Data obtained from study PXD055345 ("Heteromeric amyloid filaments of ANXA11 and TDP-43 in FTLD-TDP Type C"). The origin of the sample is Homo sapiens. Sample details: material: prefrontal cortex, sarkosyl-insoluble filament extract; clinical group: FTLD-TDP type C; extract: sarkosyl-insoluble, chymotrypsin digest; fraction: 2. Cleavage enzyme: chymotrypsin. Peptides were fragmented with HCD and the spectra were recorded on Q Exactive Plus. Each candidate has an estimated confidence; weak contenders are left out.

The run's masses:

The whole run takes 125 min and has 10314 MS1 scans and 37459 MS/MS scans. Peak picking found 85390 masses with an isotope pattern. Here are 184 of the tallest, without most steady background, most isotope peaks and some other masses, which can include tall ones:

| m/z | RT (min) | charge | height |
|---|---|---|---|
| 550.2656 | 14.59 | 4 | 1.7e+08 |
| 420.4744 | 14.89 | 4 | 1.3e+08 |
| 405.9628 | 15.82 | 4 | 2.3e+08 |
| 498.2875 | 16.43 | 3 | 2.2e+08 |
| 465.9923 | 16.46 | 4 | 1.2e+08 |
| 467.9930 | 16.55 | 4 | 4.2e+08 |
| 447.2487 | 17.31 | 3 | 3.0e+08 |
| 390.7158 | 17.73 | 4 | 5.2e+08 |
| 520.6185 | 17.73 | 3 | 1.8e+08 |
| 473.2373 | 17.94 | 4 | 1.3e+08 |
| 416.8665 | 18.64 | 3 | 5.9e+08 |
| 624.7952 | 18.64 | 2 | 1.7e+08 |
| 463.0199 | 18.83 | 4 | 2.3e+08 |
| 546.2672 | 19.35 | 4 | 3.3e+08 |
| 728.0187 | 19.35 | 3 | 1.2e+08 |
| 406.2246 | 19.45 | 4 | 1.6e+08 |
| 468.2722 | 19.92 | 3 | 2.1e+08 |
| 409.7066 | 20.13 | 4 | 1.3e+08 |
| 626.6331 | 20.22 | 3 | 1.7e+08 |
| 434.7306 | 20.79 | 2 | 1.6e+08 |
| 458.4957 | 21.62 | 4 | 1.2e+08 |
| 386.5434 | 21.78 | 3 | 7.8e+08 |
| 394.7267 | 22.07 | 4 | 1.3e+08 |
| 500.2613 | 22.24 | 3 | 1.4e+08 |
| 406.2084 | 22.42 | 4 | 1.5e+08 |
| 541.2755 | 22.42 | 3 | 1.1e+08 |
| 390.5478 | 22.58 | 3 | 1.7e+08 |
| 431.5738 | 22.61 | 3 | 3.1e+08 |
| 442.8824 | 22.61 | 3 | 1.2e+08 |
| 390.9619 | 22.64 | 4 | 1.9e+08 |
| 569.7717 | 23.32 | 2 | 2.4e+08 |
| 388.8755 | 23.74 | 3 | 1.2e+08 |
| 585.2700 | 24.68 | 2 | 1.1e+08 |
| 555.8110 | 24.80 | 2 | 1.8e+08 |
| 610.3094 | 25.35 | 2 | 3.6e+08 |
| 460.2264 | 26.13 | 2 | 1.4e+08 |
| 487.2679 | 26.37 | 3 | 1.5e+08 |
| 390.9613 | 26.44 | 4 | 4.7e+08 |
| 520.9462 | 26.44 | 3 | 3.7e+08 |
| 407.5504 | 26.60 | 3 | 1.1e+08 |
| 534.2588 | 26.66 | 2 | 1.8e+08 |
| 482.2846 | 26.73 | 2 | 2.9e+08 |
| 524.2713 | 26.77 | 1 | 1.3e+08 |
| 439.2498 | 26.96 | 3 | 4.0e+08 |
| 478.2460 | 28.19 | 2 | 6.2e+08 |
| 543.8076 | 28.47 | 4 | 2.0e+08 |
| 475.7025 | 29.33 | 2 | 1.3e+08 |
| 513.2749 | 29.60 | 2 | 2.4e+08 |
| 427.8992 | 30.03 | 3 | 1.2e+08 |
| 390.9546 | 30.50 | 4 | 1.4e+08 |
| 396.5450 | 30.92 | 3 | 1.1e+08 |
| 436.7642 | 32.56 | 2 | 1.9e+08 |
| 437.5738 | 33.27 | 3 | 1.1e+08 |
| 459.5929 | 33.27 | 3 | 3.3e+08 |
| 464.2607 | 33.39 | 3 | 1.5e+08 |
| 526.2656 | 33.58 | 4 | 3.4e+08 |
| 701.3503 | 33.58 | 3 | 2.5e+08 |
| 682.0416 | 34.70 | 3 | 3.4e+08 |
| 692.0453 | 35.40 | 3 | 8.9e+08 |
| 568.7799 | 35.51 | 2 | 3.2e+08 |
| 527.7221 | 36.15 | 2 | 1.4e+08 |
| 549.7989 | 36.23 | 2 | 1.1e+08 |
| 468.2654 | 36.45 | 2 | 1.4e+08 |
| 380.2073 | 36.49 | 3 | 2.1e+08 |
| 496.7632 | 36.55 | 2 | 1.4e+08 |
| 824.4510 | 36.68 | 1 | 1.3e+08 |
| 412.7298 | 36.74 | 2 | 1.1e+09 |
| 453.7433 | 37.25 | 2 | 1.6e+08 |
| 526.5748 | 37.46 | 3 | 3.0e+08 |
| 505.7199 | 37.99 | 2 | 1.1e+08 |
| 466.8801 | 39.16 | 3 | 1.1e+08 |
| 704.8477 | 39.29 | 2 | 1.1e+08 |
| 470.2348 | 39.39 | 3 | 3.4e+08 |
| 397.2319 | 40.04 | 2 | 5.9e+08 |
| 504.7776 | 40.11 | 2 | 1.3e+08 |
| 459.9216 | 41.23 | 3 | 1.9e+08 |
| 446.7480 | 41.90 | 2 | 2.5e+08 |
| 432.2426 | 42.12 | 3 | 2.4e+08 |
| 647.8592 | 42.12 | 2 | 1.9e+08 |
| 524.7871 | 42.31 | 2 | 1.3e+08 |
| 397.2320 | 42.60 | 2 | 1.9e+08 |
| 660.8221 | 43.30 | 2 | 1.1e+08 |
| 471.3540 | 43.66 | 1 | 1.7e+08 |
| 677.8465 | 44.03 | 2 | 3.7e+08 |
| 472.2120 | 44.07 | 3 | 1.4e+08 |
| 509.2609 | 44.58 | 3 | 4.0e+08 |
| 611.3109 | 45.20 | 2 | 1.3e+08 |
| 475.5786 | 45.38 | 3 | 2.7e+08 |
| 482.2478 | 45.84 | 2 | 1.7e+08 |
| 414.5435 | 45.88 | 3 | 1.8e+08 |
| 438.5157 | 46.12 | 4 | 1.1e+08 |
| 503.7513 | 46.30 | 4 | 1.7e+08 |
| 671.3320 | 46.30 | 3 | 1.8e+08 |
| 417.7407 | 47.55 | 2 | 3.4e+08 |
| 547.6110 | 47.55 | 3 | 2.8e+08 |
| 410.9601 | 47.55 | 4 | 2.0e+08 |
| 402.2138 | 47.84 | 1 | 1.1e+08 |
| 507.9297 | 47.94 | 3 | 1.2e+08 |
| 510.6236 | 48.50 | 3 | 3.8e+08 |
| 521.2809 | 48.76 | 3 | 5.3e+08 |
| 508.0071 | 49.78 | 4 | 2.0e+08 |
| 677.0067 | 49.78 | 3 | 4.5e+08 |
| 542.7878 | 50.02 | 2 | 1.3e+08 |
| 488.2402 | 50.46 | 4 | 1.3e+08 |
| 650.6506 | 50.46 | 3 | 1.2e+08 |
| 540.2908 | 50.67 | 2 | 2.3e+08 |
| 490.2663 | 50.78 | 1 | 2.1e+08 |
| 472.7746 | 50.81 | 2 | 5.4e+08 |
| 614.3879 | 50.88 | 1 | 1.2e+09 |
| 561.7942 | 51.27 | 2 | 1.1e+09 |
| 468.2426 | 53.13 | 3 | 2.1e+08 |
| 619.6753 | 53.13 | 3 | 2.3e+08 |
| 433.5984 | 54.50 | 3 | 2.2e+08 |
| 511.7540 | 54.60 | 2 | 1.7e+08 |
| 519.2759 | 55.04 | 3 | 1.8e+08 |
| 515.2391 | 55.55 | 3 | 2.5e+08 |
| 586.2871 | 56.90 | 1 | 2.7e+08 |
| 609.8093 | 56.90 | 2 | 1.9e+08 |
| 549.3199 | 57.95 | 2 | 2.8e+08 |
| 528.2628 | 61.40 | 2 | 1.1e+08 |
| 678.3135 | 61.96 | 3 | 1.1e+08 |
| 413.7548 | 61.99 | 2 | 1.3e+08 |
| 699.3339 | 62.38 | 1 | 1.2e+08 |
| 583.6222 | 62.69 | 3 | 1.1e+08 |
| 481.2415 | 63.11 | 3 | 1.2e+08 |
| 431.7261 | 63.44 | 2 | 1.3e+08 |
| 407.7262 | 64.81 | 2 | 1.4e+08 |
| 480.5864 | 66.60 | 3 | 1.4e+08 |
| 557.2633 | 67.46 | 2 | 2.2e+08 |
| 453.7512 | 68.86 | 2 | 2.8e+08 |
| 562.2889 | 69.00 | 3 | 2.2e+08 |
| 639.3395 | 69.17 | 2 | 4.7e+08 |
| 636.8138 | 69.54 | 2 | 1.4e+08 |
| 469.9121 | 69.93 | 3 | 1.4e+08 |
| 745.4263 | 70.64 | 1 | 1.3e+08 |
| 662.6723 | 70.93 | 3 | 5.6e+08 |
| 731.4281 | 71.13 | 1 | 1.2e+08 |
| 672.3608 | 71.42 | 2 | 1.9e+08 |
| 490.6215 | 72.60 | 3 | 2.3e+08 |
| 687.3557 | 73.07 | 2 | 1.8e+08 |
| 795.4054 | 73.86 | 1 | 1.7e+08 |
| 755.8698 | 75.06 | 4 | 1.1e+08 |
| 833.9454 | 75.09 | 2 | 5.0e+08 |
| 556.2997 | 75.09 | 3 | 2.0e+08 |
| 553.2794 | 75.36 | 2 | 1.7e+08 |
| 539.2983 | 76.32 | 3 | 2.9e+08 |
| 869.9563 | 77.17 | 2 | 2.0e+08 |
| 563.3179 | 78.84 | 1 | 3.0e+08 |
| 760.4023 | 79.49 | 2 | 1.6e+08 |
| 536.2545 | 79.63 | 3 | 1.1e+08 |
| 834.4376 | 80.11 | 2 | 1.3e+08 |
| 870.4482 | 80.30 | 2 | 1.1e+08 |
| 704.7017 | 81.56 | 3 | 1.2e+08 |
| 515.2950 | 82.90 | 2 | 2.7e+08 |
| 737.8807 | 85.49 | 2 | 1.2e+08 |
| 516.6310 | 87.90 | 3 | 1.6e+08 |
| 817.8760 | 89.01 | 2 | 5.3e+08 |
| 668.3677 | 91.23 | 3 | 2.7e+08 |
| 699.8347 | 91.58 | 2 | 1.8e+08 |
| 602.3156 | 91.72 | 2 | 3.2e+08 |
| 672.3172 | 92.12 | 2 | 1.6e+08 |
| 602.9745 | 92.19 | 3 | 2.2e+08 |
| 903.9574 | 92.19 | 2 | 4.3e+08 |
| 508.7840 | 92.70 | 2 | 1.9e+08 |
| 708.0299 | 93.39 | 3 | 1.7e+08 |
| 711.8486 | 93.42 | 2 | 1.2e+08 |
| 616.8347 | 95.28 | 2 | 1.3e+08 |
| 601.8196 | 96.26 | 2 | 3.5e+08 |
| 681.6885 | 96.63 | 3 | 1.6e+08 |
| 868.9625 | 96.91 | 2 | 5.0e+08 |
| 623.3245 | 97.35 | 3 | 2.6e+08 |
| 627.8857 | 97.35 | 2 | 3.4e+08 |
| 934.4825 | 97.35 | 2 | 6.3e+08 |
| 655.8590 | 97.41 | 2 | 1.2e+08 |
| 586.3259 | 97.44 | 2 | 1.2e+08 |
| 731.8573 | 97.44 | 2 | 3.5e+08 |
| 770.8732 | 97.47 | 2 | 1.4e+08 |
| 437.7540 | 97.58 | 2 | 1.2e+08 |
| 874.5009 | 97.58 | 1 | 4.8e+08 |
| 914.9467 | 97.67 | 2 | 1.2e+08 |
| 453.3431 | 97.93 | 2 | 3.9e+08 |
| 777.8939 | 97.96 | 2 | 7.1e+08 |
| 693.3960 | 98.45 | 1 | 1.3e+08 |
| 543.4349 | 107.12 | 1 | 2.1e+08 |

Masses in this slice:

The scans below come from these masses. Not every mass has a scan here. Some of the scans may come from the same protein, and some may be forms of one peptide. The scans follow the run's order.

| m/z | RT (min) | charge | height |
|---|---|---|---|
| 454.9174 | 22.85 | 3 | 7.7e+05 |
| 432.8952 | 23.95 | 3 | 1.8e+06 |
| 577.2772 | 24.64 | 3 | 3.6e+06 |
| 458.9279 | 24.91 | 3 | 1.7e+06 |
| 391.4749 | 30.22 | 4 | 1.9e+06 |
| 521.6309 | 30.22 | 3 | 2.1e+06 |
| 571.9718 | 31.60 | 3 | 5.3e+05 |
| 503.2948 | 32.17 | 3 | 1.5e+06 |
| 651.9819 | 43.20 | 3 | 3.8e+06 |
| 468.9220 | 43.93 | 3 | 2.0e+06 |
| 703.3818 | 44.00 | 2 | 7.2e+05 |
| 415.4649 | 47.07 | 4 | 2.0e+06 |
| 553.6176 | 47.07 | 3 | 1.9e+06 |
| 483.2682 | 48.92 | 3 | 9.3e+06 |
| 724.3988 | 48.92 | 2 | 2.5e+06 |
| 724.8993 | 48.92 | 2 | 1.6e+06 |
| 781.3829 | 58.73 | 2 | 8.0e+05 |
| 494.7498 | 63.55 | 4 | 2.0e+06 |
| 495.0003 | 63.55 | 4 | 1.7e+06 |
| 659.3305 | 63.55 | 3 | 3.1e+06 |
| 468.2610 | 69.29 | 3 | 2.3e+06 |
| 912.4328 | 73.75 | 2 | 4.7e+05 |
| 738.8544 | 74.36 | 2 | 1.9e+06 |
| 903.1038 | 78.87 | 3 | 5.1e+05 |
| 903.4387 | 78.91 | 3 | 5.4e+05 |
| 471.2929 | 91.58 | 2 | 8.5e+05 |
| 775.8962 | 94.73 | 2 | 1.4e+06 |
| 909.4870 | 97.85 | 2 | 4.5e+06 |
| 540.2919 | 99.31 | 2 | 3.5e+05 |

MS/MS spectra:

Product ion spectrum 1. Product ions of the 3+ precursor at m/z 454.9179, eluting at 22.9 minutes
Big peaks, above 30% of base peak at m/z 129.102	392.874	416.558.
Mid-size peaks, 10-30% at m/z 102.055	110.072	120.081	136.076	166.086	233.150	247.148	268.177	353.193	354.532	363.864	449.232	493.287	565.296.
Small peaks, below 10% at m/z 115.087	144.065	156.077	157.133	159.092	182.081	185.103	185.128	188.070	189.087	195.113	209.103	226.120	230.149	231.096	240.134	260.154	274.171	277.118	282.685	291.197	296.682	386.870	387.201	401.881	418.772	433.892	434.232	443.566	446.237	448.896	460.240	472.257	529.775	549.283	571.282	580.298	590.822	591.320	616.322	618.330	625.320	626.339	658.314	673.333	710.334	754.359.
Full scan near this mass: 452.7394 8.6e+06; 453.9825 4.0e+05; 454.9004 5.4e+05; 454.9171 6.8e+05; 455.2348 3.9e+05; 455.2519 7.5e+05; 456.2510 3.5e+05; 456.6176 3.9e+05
Fragment matches:
166.086  y1
625.320  y5
754.359  y6
277.118  y2-H2O
268.177  b2-NH3
493.287  b4-NH3
247.148  b4-NH3++
296.682  b5-NH3++
590.822  b10-NH3++
102.055  immonium E
120.081  immonium F
591.320  b10-NH3++ iso1
Interpretation: KRPQVETKTEF
Chance of being right: 90%
Not ruled out: none
Protein: Raftlin-2 (RFTN2, Q52LD8)

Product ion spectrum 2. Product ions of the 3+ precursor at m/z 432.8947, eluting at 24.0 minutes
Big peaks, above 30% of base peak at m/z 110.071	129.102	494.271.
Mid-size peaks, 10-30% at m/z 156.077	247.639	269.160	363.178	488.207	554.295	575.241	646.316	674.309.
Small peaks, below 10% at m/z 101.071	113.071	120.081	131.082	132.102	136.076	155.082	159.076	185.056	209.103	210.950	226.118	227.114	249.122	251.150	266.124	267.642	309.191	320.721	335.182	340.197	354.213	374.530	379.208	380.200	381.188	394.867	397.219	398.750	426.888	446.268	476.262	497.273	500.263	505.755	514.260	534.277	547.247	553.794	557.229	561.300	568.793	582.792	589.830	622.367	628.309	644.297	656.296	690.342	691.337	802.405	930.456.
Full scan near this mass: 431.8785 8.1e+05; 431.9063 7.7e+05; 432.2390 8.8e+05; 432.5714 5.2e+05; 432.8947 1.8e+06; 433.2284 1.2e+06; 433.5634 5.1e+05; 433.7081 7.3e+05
Fragment matches:
156.077  y1
269.160  y2
397.219  y3
534.277  y4
267.642  y4++
505.755  y8++
159.076  b2
251.150  y2-H2O
379.208  y3-H2O
646.316  b6-H2O
131.082  a2
426.888  prec-H2O+++
101.071  immonium Q
110.071  immonium H
120.081  immonium F
Interpretation: GTKFETVHQIH
Chance of being right: 99%
Not ruled out: none
Protein: 55 kDa erythrocyte membrane protein (MPP1, Q00013)

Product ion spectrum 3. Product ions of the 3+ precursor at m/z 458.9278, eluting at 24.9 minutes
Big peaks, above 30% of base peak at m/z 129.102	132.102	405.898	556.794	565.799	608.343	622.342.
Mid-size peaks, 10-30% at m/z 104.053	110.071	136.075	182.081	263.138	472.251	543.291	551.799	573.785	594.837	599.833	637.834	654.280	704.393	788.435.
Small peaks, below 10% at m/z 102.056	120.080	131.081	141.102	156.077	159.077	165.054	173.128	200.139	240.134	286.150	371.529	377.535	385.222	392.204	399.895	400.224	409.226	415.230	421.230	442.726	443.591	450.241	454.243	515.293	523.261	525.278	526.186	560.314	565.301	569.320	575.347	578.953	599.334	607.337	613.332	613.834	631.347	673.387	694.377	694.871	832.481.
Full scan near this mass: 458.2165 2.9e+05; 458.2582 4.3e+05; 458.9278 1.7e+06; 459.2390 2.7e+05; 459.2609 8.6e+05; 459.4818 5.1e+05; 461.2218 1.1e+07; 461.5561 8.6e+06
Fragment matches:
132.102  y1
575.347  y5
704.393  y6
832.481  y7
286.150  b2
385.222  b3
472.251  b4
543.291  b5
565.799  b10++
622.342  b11++
454.243  b4-H2O
525.278  b5-H2O
263.138  b5-H2O++
392.204  b7-NH3++
556.794  b10-H2O++
613.332  b11-H2O++
613.834  b11-NH3++
515.293  a5
102.056  immonium E
Interpretation: REVSAKERSSLL
Chance of being right: 99%
Not ruled out: none
Protein: Succinate-semialdehyde dehydrogenase, mitochondrial (ALDH5A1, P51649)

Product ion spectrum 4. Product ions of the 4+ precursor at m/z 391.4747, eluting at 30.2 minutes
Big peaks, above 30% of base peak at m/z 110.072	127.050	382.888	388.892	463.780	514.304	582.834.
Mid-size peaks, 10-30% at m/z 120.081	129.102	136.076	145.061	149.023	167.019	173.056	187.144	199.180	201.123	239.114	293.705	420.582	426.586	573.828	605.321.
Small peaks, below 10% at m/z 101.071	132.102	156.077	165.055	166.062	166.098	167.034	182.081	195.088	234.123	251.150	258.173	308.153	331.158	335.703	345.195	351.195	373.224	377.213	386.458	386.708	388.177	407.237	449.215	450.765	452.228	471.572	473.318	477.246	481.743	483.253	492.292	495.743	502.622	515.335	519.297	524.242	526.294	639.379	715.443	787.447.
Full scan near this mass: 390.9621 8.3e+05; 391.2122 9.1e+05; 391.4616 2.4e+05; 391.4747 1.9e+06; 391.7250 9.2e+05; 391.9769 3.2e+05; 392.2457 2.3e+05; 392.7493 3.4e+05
Fragment matches:
132.102  y1
258.173  y4++
463.780  y8++
514.304  y9++
582.834  y10++
388.892  y10+++
639.379  y11++
426.586  y11+++
502.622  y13+++
173.056  b2
573.828  y10-H2O++
145.061  a2
239.114  int HT
251.150  int IH
110.072  immonium H
Interpretation: GDIIHTPAKDRRAL
Chance of being right: 99%
Not ruled out: none
Protein: Succinate-semialdehyde dehydrogenase, mitochondrial (ALDH5A1, P51649)

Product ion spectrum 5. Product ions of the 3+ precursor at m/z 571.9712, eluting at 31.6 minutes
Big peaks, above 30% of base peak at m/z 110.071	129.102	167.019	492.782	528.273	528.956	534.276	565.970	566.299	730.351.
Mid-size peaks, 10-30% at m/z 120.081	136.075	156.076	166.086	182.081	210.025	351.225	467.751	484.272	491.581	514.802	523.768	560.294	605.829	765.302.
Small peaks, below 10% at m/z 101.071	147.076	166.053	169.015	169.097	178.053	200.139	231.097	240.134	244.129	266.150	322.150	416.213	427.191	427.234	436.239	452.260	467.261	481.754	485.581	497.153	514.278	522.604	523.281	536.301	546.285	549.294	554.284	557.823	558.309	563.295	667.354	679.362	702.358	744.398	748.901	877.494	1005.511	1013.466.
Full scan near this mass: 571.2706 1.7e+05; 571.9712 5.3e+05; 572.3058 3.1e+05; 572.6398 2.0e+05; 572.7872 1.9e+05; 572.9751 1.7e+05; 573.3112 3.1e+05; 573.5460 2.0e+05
Fragment matches:
351.225  y5++
492.782  y8++
605.829  y10++
679.362  y11++
528.956  y13+++
730.351  b6
1013.466  b9
484.272  y8-NH3++
748.901  y12-NH3++
702.358  a6
565.970  prec-H2O+++
566.299  prec-NH3+++
120.081  immonium F
Interpretation: EARFPEGPERREKL
Chance of being right: 80%
Not ruled out: other [20%]
Protein: Rho guanine nucleotide exchange factor 2 (ARHGEF2, Q92974), if the peptide is right

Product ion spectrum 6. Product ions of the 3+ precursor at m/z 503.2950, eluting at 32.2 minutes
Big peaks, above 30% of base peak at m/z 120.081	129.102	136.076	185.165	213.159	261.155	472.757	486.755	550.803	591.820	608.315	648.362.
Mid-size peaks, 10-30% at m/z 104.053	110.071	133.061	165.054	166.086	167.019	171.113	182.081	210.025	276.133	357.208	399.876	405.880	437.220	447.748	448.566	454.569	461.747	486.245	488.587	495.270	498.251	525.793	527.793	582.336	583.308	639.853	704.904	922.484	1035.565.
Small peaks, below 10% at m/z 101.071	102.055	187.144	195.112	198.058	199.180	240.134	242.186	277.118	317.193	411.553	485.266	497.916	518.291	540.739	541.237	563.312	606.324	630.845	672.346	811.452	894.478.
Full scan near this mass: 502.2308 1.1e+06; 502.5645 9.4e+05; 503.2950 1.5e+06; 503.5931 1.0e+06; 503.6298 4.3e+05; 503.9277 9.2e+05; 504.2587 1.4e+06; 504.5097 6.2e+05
Fragment matches:
133.061  y1
261.155  y2
811.452  y7
527.793  y10++
563.312  y11++
591.820  y12++
648.362  y13++
704.904  y14++
213.159  b2
583.308  y12-NH3++
639.853  y13-NH3++
185.165  a2
110.071  immonium H
Interpretation: VLIGASGVGRSHIKN
Chance of being right: 99%
Not ruled out: none
Protein: 55 kDa erythrocyte membrane protein (MPP1, Q00013)

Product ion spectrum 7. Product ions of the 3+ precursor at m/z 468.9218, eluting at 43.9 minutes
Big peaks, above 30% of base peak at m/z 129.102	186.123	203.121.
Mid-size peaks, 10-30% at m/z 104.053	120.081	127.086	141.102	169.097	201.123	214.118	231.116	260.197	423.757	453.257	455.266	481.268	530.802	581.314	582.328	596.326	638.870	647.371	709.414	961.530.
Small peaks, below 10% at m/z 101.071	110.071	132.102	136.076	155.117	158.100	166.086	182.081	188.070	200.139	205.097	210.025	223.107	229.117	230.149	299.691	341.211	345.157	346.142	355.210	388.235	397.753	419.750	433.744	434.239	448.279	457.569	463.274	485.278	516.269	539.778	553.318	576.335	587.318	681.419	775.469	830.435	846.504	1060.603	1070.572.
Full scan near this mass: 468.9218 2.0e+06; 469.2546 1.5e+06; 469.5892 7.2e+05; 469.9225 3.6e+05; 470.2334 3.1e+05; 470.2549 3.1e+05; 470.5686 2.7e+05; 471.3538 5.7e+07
Fragment matches:
132.102  y1
260.197  y2
448.279  y4
576.335  y5
647.371  y6
775.469  y7
388.235  y7++
846.504  y8
423.757  y8++
961.530  y9
481.268  y9++
1060.603  y10
530.802  y10++
596.326  y11++
214.118  b2
345.157  b3
587.318  y11-H2O++
186.123  a2
346.142  int MVD
101.071  immonium Q
104.053  immonium M
Interpretation: NVMVDAKAQSTKL
Chance of being right: 99%
Not ruled out: none
Protein: Calcium-dependent secretion activator 1 (CADPS, Q9ULU8)

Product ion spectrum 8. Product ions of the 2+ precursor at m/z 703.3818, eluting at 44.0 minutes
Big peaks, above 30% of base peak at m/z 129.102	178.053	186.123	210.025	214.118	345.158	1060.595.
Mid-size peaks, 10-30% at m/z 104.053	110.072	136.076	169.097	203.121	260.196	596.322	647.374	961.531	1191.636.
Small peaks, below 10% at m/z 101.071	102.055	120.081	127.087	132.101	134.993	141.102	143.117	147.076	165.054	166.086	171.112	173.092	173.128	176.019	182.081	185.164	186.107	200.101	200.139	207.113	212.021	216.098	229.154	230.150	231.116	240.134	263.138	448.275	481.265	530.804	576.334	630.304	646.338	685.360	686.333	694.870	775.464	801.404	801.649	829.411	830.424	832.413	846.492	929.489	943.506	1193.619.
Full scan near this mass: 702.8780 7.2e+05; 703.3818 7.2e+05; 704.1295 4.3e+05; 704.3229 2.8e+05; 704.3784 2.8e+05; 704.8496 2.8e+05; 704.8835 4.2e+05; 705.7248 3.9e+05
Fragment matches:
132.101  y1
260.196  y2
448.275  y4
576.334  y5
647.374  y6
775.464  y7
961.531  y9
481.265  y9++
1060.595  y10
530.804  y10++
1191.636  y11
596.322  y11++
214.118  b2
345.158  b3
186.123  a2
200.101  int AQ
200.139  int AK
203.121  int VM-CO
216.098  int QS
230.150  int TK
231.116  int VM
101.071  immonium Q
104.053  immonium M
Interpretation: NVMVDAKAQSTKL isolated at M+1
Chance of being right: 99%
Not ruled out: none
Protein: Calcium-dependent secretion activator 1 (CADPS, Q9ULU8)

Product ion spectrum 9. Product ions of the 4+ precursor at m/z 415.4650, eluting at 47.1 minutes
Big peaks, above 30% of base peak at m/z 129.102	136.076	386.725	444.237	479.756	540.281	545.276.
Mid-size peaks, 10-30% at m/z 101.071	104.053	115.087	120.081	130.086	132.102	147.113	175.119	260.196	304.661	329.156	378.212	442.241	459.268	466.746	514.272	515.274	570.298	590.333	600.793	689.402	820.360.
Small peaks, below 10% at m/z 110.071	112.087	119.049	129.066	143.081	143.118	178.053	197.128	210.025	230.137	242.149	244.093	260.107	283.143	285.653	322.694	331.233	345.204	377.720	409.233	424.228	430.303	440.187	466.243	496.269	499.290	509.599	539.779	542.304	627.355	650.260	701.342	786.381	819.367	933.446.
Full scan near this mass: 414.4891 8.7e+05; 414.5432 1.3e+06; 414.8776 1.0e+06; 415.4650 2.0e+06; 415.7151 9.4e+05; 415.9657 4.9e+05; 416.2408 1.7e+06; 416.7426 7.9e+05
Fragment matches:
175.119  y1
322.694  y5++
386.725  y6++
444.237  y7++
479.756  y8++
545.276  y9++
496.269  y12+++
515.274  y13+++
329.156  b3
442.241  b4
570.298  b5
285.653  b5++
701.342  b6
514.272  y4-NH3
627.355  y5-NH3
377.720  y6-H2O++
378.212  y6-NH3++
600.793  y10-NH3++
424.228  b4-H2O
542.304  a5
242.149  int LQ
244.093  int DQ
260.107  int QM
101.071  immonium Q
104.053  immonium M
112.087  immonium R-NH3
Interpretation: DGRLQMADQIARER
Chance of being right: 99%
Not ruled out: none
Protein: Calcium-dependent secretion activator 1 (CADPS, Q9ULU8)

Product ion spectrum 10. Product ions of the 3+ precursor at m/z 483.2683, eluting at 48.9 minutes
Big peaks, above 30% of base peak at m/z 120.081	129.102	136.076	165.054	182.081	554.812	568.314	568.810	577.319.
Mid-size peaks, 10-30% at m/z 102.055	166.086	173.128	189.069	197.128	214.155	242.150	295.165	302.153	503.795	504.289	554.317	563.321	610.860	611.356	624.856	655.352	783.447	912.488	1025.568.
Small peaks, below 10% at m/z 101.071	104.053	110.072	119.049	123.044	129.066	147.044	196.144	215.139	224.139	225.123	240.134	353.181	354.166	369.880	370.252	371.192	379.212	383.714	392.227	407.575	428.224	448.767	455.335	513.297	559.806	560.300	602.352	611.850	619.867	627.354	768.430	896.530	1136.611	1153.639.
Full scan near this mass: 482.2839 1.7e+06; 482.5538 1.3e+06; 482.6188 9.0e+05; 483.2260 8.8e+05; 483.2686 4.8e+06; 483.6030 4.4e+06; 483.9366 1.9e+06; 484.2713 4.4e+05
Fragment matches:
182.081  y1
295.165  y2
242.150  b2
371.192  b3
783.447  b7
392.227  b7++
896.530  b8
448.767  b8++
1153.639  b10
577.319  b10++
224.139  b2-H2O
225.123  b2-NH3
353.181  b3-H2O
354.166  b3-NH3
383.714  b7-NH3++
503.795  b9-H2O++
504.289  b9-NH3++
1136.611  b10-NH3
568.314  b10-H2O++
568.810  b10-NH3++
624.856  b11-H2O++
101.071  a1
214.155  a2
129.066  int GA
102.055  immonium E
136.076  immonium Y
Interpretation: QLEKGARLQEIY
Chance of being right: 99%
Not ruled out: none
Protein: Rho guanine nucleotide exchange factor 2 (ARHGEF2, Q92974)

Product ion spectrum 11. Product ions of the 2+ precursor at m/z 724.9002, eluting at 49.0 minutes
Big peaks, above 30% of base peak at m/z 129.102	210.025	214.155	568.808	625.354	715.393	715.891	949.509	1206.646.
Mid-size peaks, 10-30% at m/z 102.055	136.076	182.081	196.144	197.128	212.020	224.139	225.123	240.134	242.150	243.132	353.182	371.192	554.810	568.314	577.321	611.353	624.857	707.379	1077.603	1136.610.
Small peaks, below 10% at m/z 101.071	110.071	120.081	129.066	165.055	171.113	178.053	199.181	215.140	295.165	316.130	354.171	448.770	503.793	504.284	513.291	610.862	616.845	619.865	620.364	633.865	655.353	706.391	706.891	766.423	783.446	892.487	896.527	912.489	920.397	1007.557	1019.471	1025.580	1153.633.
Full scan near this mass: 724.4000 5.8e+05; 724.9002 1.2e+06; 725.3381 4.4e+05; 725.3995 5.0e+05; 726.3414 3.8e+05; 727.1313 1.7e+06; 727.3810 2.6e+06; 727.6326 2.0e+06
Fragment matches:
182.081  y1
295.165  y2
892.487  y7
949.509  y8
1077.603  y9
1206.646  y10
242.150  b2
371.192  b3
783.446  b7
896.527  b8
448.770  b8++
1153.633  b10
577.321  b10++
633.865  b11++
224.139  b2-H2O
225.123  b2-NH3
353.182  b3-H2O
766.423  b7-NH3
1007.557  b9-NH3
503.793  b9-H2O++
504.284  b9-NH3++
1136.610  b10-NH3
568.314  b10-H2O++
568.808  b10-NH3++
624.857  b11-H2O++
625.354  b11-NH3++
101.071  a1
214.155  a2
715.393  prec-H2O++
715.891  prec-NH3++
129.066  int GA
215.140  int LE-CO
243.132  int LE
102.055  immonium E
136.076  immonium Y
Interpretation: QLEKGARLQEIY isolated at M+1
Chance of being right: 98%
Not ruled out: none
Protein: Rho guanine nucleotide exchange factor 2 (ARHGEF2, Q92974)

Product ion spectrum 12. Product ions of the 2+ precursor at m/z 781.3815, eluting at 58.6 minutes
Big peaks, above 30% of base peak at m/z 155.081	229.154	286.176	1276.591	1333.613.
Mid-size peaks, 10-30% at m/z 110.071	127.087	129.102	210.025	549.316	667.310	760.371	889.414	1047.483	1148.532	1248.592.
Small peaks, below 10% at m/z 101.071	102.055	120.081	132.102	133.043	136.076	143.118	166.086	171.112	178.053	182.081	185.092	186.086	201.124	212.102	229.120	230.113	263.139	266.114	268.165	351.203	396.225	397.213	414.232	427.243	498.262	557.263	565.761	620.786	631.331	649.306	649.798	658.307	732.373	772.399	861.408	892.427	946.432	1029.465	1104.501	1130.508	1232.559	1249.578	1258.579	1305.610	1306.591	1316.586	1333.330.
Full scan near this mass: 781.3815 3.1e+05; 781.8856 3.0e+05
Fragment matches:
132.102  y1
229.154  y2
286.176  y3
414.232  y4
1249.578  y12
1306.591  y13
427.243  b4
631.331  b6
760.371  b7
889.414  b8
946.432  b9
1047.483  b10
1148.532  b11
1276.591  b12
1333.613  b13
667.310  b13++
268.165  y3-H2O
396.225  y4-H2O
1029.465  b10-H2O
565.761  b11-H2O++
1258.579  b12-H2O
1316.586  b13-NH3
658.307  b13-H2O++
732.373  a7
1248.592  a12
1305.610  a13
127.087  int GP-CO
155.081  int GP
186.086  int QG
212.102  int TQ-H2O
230.113  int TQ
101.071  immonium Q
102.055  immonium E
120.081  immonium F
Interpretation: RVGNGFEEGTTQGPL
Chance of being right: 99%
Not ruled out: none
Protein: Succinate-semialdehyde dehydrogenase, mitochondrial (ALDH5A1, P51649)

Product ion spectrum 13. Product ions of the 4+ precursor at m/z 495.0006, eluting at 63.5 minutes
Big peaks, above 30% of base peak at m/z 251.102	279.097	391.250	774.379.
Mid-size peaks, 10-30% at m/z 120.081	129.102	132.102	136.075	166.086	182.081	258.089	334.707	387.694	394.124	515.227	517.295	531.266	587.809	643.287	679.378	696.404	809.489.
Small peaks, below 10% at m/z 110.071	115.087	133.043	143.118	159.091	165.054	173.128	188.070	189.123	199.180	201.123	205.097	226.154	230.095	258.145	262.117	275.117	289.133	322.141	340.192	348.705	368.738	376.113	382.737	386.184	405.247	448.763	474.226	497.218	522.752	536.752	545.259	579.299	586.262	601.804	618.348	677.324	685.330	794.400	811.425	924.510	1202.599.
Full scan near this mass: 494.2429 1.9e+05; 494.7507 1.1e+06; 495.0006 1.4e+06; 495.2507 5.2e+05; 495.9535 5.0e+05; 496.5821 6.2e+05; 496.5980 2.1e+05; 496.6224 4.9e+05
Fragment matches:
132.102  y1
189.123  y2
517.295  y5
677.324  y6
774.379  y7
387.694  y7++
279.097  b2
394.124  b3
545.259  b9++
1202.599  b10
601.804  b10++
794.400  b13++
376.113  b3-H2O
536.752  b9-NH3++
251.102  a2
226.154  int PK
230.095  int PC[+57.0215]-CO
258.089  int PC[+57.0215]
258.145  int KE
289.133  int C[+57.0215]K
386.184  int PC[+57.0215]K
515.227  int PC[+57.0215]KE
586.262  int PC[+57.0215]KEA
643.287  int PC[+57.0215]KEAG
696.404  int PKKDNL
133.043  immonium C(cam)
136.075  immonium Y
Interpretation: DYDPKKDNLIPC[+57.0215]KEAGL isolated at M+1
Chance of being right: 99%
Not ruled out: none
Protein: 55 kDa erythrocyte membrane protein (MPP1, Q00013)

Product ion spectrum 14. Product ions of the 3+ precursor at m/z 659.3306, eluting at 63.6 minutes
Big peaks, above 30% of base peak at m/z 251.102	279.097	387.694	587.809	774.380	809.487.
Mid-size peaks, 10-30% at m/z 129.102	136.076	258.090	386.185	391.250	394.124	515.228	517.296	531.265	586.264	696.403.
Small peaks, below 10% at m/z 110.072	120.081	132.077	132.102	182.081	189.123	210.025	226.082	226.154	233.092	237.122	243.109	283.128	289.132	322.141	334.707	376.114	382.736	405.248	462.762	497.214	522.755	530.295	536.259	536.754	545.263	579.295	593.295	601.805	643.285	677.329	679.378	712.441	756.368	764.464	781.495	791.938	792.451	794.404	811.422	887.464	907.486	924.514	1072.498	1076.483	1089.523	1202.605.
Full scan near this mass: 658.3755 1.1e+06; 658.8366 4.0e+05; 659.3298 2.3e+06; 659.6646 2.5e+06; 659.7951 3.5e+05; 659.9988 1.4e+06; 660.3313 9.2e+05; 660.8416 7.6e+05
Fragment matches:
132.102  y1
189.123  y2
517.296  y5
677.329  y6
774.380  y7
387.694  y7++
887.464  y8
791.938  y14++
279.097  b2
394.124  b3
1089.523  b9
545.263  b9++
1202.605  b10
601.805  b10++
756.368  y7-H2O
376.114  b3-H2O
1072.498  b9-NH3
536.259  b9-H2O++
536.754  b9-NH3++
593.295  b10-NH3++
251.102  a2
226.154  int PK
258.090  int PC[+57.0215]
289.132  int C[+57.0215]K
386.185  int PC[+57.0215]K
515.228  int PC[+57.0215]KE
586.264  int PC[+57.0215]KEA
643.285  int PC[+57.0215]KEAG
696.403  int PKKDNL
136.076  immonium Y
Interpretation: DYDPKKDNLIPC[+57.0215]KEAGL
Chance of being right: 99%
Not ruled out: none
Protein: 55 kDa erythrocyte membrane protein (MPP1, Q00013)

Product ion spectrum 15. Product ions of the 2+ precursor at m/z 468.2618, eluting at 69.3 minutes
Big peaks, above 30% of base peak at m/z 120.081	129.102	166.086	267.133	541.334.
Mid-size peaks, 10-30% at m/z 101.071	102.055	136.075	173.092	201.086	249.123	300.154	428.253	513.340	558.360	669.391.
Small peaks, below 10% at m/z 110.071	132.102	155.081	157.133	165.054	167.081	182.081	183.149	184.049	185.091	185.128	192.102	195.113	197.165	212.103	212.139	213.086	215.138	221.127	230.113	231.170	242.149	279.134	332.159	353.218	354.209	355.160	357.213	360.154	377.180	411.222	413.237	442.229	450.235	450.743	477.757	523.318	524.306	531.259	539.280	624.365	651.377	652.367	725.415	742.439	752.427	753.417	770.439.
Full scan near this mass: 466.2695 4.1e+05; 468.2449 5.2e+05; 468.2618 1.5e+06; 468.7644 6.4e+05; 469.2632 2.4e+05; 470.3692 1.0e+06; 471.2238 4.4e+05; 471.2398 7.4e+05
Fragment matches:
166.086  y1
267.133  y2
357.213  b3
428.253  b4
541.334  b5
669.391  b6
770.439  b7
249.123  y2-H2O
377.180  y3-H2O
411.222  b4-NH3
523.318  b5-H2O
524.306  b5-NH3
651.377  b6-H2O
652.367  b6-NH3
752.427  b7-H2O
753.417  b7-NH3
513.340  a5
742.439  a7
157.133  int AL-CO
185.128  int AL
212.103  int QT-H2O
230.113  int QT
242.149  int LQ
300.154  int LDA
413.237  int LDAL
101.071  immonium Q
120.081  immonium F
Interpretation: KLDALQTF
Chance of being right: 95%
Not ruled out: none
Protein: Calcium-dependent secretion activator 1 (CADPS, Q9ULU8)

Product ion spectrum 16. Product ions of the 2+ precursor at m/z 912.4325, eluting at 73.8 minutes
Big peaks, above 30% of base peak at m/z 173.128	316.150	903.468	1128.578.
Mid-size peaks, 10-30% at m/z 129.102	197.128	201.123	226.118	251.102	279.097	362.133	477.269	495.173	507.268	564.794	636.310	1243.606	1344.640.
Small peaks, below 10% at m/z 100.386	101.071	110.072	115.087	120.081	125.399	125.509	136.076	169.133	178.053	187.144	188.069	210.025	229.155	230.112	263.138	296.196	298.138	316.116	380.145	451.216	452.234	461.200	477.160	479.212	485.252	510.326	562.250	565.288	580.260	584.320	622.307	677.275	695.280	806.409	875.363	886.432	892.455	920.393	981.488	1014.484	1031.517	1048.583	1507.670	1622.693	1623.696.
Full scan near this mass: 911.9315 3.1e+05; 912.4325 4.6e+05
Fragment matches:
507.268  y5
636.310  y6
806.409  y8
903.468  y9
452.234  y9++
1031.517  y10
1128.578  y11
564.794  y11++
1243.606  y12
622.307  y12++
1344.640  y13
201.123  b2
316.150  b3
479.212  b4
580.260  b5
695.280  b6
920.393  b8
886.432  y9-NH3
298.138  b3-H2O
461.200  b4-H2O
562.250  b5-H2O
677.275  b6-H2O
173.128  a2
451.216  a4
226.118  int PQ
251.102  int DY-CO
279.097  int DY
362.133  int DYT-H2O
380.145  int DYT
495.173  int DYTD
101.071  immonium Q
120.081  immonium F
136.076  immonium Y
Interpretation: TVDYTDPQPGLEGGRAF isolated at M+1
Chance of being right: 99%
Not ruled out: none
Protein: Calcium-dependent secretion activator 1 (CADPS, Q9ULU8)

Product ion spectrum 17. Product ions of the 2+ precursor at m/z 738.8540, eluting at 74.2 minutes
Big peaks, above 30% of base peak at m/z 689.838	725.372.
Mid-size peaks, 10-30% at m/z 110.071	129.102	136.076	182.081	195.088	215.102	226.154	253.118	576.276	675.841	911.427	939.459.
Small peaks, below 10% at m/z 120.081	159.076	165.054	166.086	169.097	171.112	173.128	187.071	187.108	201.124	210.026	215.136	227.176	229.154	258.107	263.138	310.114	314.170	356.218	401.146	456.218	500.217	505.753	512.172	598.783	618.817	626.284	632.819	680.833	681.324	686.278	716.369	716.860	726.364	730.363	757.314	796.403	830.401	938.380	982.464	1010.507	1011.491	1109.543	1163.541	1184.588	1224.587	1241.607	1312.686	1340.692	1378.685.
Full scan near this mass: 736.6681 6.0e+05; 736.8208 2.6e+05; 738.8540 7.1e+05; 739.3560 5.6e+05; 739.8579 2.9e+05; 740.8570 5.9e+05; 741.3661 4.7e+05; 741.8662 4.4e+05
Fragment matches:
182.081  y1
253.118  y2
1163.541  y11
215.102  b2
314.170  b3
939.459  b9
1224.587  b12
187.108  a2
136.076  immonium Y
Interpretation: VDVPKPGMDVADAY
Chance of being right: 90%
Not ruled out: none
Protein: Calcium-dependent secretion activator 1 (CADPS, Q9ULU8)

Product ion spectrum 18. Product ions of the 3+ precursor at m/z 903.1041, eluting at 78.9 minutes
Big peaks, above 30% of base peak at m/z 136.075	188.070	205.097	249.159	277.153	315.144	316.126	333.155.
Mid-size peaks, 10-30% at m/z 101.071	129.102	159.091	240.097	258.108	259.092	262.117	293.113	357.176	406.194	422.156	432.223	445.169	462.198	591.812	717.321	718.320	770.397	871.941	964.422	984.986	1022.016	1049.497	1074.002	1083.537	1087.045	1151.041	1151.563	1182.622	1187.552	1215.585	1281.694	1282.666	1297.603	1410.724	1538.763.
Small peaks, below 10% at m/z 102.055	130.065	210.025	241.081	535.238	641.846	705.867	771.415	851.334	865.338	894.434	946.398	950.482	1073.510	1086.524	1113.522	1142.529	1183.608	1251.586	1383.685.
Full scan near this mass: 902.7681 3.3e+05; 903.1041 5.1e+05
Fragment matches:
205.097  y1
333.155  y2
462.198  y3
1073.510  y9
871.941  y16++
1022.016  y20++
1086.524  y21++
1151.041  y22++
1215.585  y23++
277.153  b2
406.194  b3
535.238  b4
964.422  b9
1251.586  b24++
315.144  y2-H2O
316.126  y2-NH3
445.169  y3-NH3
1113.522  y10-NH3
984.986  y19-NH3++
1142.529  y22-NH3++
946.398  b9-H2O
249.159  a2
240.097  int EQ-H2O
241.081  int EE-H2O
258.108  int EQ
259.092  int EE
293.113  int YE
357.176  int VEQ
422.156  int YEE
101.071  immonium Q
102.055  immonium E
136.075  immonium Y
159.091  immonium W
Interpretation: IYEEEGSGVPGSSRKGNDAIVVEQW isolated at M+1
Chance of being right: 90%
Not ruled out: none
Protein: Raftlin-2 (RFTN2, Q52LD8)

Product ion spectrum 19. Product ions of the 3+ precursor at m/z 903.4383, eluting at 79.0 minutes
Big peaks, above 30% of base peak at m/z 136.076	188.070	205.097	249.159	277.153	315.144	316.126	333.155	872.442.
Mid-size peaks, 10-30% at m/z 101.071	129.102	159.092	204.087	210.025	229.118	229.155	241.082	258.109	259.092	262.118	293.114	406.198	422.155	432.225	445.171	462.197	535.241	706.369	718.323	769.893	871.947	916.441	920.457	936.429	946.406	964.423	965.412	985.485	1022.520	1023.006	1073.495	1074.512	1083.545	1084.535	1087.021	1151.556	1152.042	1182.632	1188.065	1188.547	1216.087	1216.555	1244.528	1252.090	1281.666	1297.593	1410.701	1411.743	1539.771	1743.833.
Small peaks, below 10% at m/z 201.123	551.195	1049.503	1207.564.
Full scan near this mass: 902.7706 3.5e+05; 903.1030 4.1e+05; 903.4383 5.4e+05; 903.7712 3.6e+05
Fragment matches:
205.097  y1
333.155  y2
462.197  y3
1074.512  y9
1743.833  y16
872.442  y16++
1022.520  y20++
1087.021  y21++
1151.556  y22++
1216.087  y23++
1297.593  y24++
277.153  b2
406.198  b3
535.241  b4
964.423  b9
1188.065  b23++
1252.090  b24++
315.144  y2-H2O
316.126  y2-NH3
445.171  y3-NH3
985.485  y19-NH3++
1207.564  y23-NH3++
946.406  b9-H2O
249.159  a2
936.429  a9
201.123  int VE-CO
229.118  int VE
241.082  int EE-H2O
258.109  int EQ
259.092  int EE
293.114  int YE
422.155  int YEE
551.195  int YEEE
101.071  immonium Q
136.076  immonium Y
159.092  immonium W
Interpretation: IYEEEGSGVPGSSRKGN[+0.9840]DAIVVEQW isolated at M+1
Chance of being right: 90%
Not ruled out: none
Protein: Raftlin-2 (RFTN2, Q52LD8)

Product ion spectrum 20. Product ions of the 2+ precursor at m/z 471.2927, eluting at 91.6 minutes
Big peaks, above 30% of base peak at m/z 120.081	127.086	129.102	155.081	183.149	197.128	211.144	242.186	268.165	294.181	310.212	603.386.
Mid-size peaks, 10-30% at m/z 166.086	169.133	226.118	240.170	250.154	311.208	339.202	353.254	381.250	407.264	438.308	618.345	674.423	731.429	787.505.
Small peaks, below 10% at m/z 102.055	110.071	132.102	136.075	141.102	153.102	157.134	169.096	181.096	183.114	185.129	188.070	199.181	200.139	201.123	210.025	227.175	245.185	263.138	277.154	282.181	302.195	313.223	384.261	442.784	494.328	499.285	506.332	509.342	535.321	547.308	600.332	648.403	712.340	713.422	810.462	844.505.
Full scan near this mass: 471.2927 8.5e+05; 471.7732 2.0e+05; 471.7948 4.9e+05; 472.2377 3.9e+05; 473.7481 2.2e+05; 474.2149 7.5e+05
Fragment matches:
166.086  y1
294.181  y2
407.264  y3
506.332  y4
603.386  y5
302.195  y5++
674.423  y6
787.505  y7
442.784  y8++
155.081  b2
268.165  b3
339.202  b4
535.321  b6
648.403  b7
277.154  y2-NH3
250.154  b3-H2O
127.086  a2
240.170  a3
311.208  a4
141.102  int AP-CO
157.134  int LA-CO
169.096  int AP
169.133  int PV-CO
183.149  int PL-CO
185.129  int LA
197.128  int PV
211.144  int PL
242.186  int IK
282.181  int PLA
310.212  int PVI
381.250  int LAPV
438.308  int PVIK
120.081  immonium F
Interpretation: GPLAPVIKF
Chance of being right: 99%
Not ruled out: none
Protein: Succinate-semialdehyde dehydrogenase, mitochondrial (ALDH5A1, P51649)

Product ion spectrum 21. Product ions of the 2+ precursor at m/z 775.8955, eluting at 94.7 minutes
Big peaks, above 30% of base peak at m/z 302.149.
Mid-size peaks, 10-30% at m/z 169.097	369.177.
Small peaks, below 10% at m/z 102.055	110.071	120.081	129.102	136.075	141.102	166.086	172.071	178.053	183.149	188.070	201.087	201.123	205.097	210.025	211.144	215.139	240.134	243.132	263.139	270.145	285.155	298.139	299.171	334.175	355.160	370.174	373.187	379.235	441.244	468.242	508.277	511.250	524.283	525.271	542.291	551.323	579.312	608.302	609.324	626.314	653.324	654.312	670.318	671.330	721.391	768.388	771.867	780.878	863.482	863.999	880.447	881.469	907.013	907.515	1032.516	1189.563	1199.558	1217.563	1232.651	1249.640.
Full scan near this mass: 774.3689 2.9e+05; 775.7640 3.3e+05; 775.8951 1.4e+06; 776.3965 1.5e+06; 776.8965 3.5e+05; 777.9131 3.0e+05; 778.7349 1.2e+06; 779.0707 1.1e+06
Fragment matches:
205.097  y1
302.149  y2
373.187  y3
670.318  y6
880.447  y8
441.244  b5
542.291  b6
671.330  b7
768.388  b8
881.469  b9
1249.640  b13
524.283  b6-H2O
525.271  b6-NH3
653.324  b7-H2O
654.312  b7-NH3
141.102  int PA-CO
169.097  int PA
183.149  int PL-CO
201.087  int AE
211.144  int PL
298.139  int PAE
299.171  int LGQ
369.177  int PAEA
379.235  int PLPA
508.277  int PLPAE
579.312  int PLPAEA
102.055  immonium E
Interpretation: AALGQTEPLPAEAPW
Chance of being right: 99%
Not ruled out: none
Protein: Rho guanine nucleotide exchange factor 2 (ARHGEF2, Q92974)

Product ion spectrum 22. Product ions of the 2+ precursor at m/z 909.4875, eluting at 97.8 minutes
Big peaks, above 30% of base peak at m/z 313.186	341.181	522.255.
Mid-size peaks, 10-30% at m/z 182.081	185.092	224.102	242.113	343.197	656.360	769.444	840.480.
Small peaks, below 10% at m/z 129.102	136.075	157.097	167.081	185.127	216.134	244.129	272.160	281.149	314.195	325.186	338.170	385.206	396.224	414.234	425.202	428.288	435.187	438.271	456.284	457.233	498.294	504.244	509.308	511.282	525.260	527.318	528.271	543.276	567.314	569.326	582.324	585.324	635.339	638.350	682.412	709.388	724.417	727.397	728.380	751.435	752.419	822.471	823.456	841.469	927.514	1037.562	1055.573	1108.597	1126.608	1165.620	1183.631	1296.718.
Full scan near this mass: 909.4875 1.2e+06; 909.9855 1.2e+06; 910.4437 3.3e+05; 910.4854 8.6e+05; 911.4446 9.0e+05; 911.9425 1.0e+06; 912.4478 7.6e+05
Fragment matches:
182.081  y1
281.149  y2
338.170  y3
425.202  y4
522.255  y5
635.339  y6
272.160  b3
343.197  b4
456.284  b5
527.318  b6
656.360  b7
769.444  b8
840.480  b9
927.514  b10
1055.573  b11
1126.608  b12
1183.631  b13
1296.718  b14
504.244  y5-H2O
325.186  b4-H2O
438.271  b5-H2O
509.308  b6-H2O
638.350  b7-H2O
751.435  b8-H2O
822.471  b9-H2O
1037.562  b11-H2O
1108.597  b12-H2O
1165.620  b13-H2O
428.288  a5
129.102  int GV-CO
157.097  int GV
167.081  int PS-H2O
185.092  int PS
185.127  int AL
224.102  int PSG-H2O
242.113  int PSG
244.129  int SGV
341.181  int PSGV
385.206  int ALAE
136.075  immonium Y
Interpretation: SALALAELASQAGIPSGVY
Chance of being right: 99%
Not ruled out: none
Protein: Succinate-semialdehyde dehydrogenase, mitochondrial (ALDH5A1, P51649)

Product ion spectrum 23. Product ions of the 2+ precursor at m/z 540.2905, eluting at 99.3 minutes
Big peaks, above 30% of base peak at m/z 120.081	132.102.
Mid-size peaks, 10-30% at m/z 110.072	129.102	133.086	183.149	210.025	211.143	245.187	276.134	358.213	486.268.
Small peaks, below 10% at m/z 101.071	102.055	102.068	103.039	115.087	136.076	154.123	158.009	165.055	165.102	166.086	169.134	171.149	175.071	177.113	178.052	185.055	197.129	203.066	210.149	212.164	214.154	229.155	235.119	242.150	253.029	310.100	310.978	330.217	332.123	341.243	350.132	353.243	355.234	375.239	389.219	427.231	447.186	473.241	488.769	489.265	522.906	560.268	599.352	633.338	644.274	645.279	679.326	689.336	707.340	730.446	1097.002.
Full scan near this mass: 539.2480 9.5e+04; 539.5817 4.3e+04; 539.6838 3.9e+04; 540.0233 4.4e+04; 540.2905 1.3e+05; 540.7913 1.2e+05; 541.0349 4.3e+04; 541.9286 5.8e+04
Fragment matches:
132.102  y1
245.187  y2
730.446  y6
203.066  b2
350.132  b3
447.186  b4
560.268  b5
707.340  b6
355.234  y3-H2O
185.055  b2-H2O
332.123  b3-H2O
689.336  b6-H2O
175.071  a2
358.213  int FPL
389.219  int LFQ
486.268  int PLFQ
599.352  int PLFQL
101.071  immonium Q
120.081  immonium F
Interpretation: DSFPLFQLL
Chance of being right: 98%
Not ruled out: none
Protein: Calcium-dependent secretion activator 1 (CADPS, Q9ULU8) (or a close relative)

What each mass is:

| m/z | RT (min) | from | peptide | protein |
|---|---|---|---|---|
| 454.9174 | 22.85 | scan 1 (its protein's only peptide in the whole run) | KRPQVETKTEF | RFTN2 (rests on one peptide) |
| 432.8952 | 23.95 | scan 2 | GTKFETVHQIH | MPP1 |
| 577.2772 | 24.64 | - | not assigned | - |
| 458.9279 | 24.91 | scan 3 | REVSAKERSSLL | ALDH5A1 |
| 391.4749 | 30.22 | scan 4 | GDIIHTPAKDRRAL | ALDH5A1 |
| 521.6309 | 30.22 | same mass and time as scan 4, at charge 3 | GDIIHTPAKDRRAL | ALDH5A1 |
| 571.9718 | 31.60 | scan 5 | EARFPEGPERREKL (uncertain) | ARHGEF2, if the peptide is right |
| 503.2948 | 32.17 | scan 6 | VLIGASGVGRSHIKN | MPP1 |
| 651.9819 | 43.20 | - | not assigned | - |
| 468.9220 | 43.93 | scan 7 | NVMVDAKAQSTKL | CADPS |
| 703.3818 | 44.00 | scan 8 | NVMVDAKAQSTKL isolated at M+1 | CADPS |
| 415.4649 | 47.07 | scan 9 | DGRLQMADQIARER | CADPS |
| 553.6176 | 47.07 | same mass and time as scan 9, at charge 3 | DGRLQMADQIARER | CADPS |
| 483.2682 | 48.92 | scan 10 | QLEKGARLQEIY | ARHGEF2 |
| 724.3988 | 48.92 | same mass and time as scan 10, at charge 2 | QLEKGARLQEIY | ARHGEF2 |
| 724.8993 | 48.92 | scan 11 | QLEKGARLQEIY isolated at M+1 | ARHGEF2 |
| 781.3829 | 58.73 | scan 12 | RVGNGFEEGTTQGPL | ALDH5A1 |
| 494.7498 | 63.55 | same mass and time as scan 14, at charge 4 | DYDPKKDNLIPC[+57.0215]KEAGL | MPP1 |
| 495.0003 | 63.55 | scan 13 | DYDPKKDNLIPC[+57.0215]KEAGL isolated at M+1 | MPP1 |
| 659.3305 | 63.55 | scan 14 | DYDPKKDNLIPC[+57.0215]KEAGL | MPP1 |
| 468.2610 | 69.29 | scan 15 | KLDALQTF | CADPS |
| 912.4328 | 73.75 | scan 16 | TVDYTDPQPGLEGGRAF isolated at M+1 | CADPS |
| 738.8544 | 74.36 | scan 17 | VDVPKPGMDVADAY | CADPS |
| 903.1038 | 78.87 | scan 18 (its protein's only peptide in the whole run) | IYEEEGSGVPGSSRKGNDAIVVEQW isolated at M+1 | RFTN2 (rests on one peptide) |
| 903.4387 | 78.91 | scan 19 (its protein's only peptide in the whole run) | IYEEEGSGVPGSSRKGN[+0.9840]DAIVVEQW isolated at M+1 | RFTN2 (rests on one peptide) |
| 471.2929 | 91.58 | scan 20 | GPLAPVIKF | ALDH5A1 |
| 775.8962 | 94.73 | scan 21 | AALGQTEPLPAEAPW | ARHGEF2 |
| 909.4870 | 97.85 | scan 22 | SALALAELASQAGIPSGVY | ALDH5A1 |
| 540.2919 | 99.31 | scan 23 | DSFPLFQLL | CADPS (or a close relative) |

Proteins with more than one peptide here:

- Scans 1, 18 and 19: 2 peptides of Raftlin-2 (RFTN2, Q52LD8). These scans cover residues 24-34 and 322-346 of its 501 residues.
- Scans 2, 6, 13 and 14: 3 peptides of 55 kDa erythrocyte membrane protein (MPP1, Q00013). These scans cover residues 168-184, 286-300 and 360-370 of its 466 residues.
- Scans 3, 4, 12, 20 and 22: 5 peptides of Succinate-semialdehyde dehydrogenase, mitochondrial (ALDH5A1, P51649). These scans cover residues 113-124, 176-189, 236-254, 369-383 and 441-449 of its 535 residues.
- Scans 7, 8, 9, 15, 16, 17 and 23: 6 peptides of Calcium-dependent secretion activator 1 (CADPS, Q9ULU8). These scans cover residues 312-325, 576-592, 946-954, 1070-1077, 1139-1151 and 1220-1233 of its 1353 residues. 1 of the peptides could also come from a close relative.
- Scans 10, 11 and 21: 2 peptides of Rho guanine nucleotide exchange factor 2 (ARHGEF2, Q92974). These scans cover residues 435-446 and 861-875 of its 986 residues. Scan 5 may belong here too.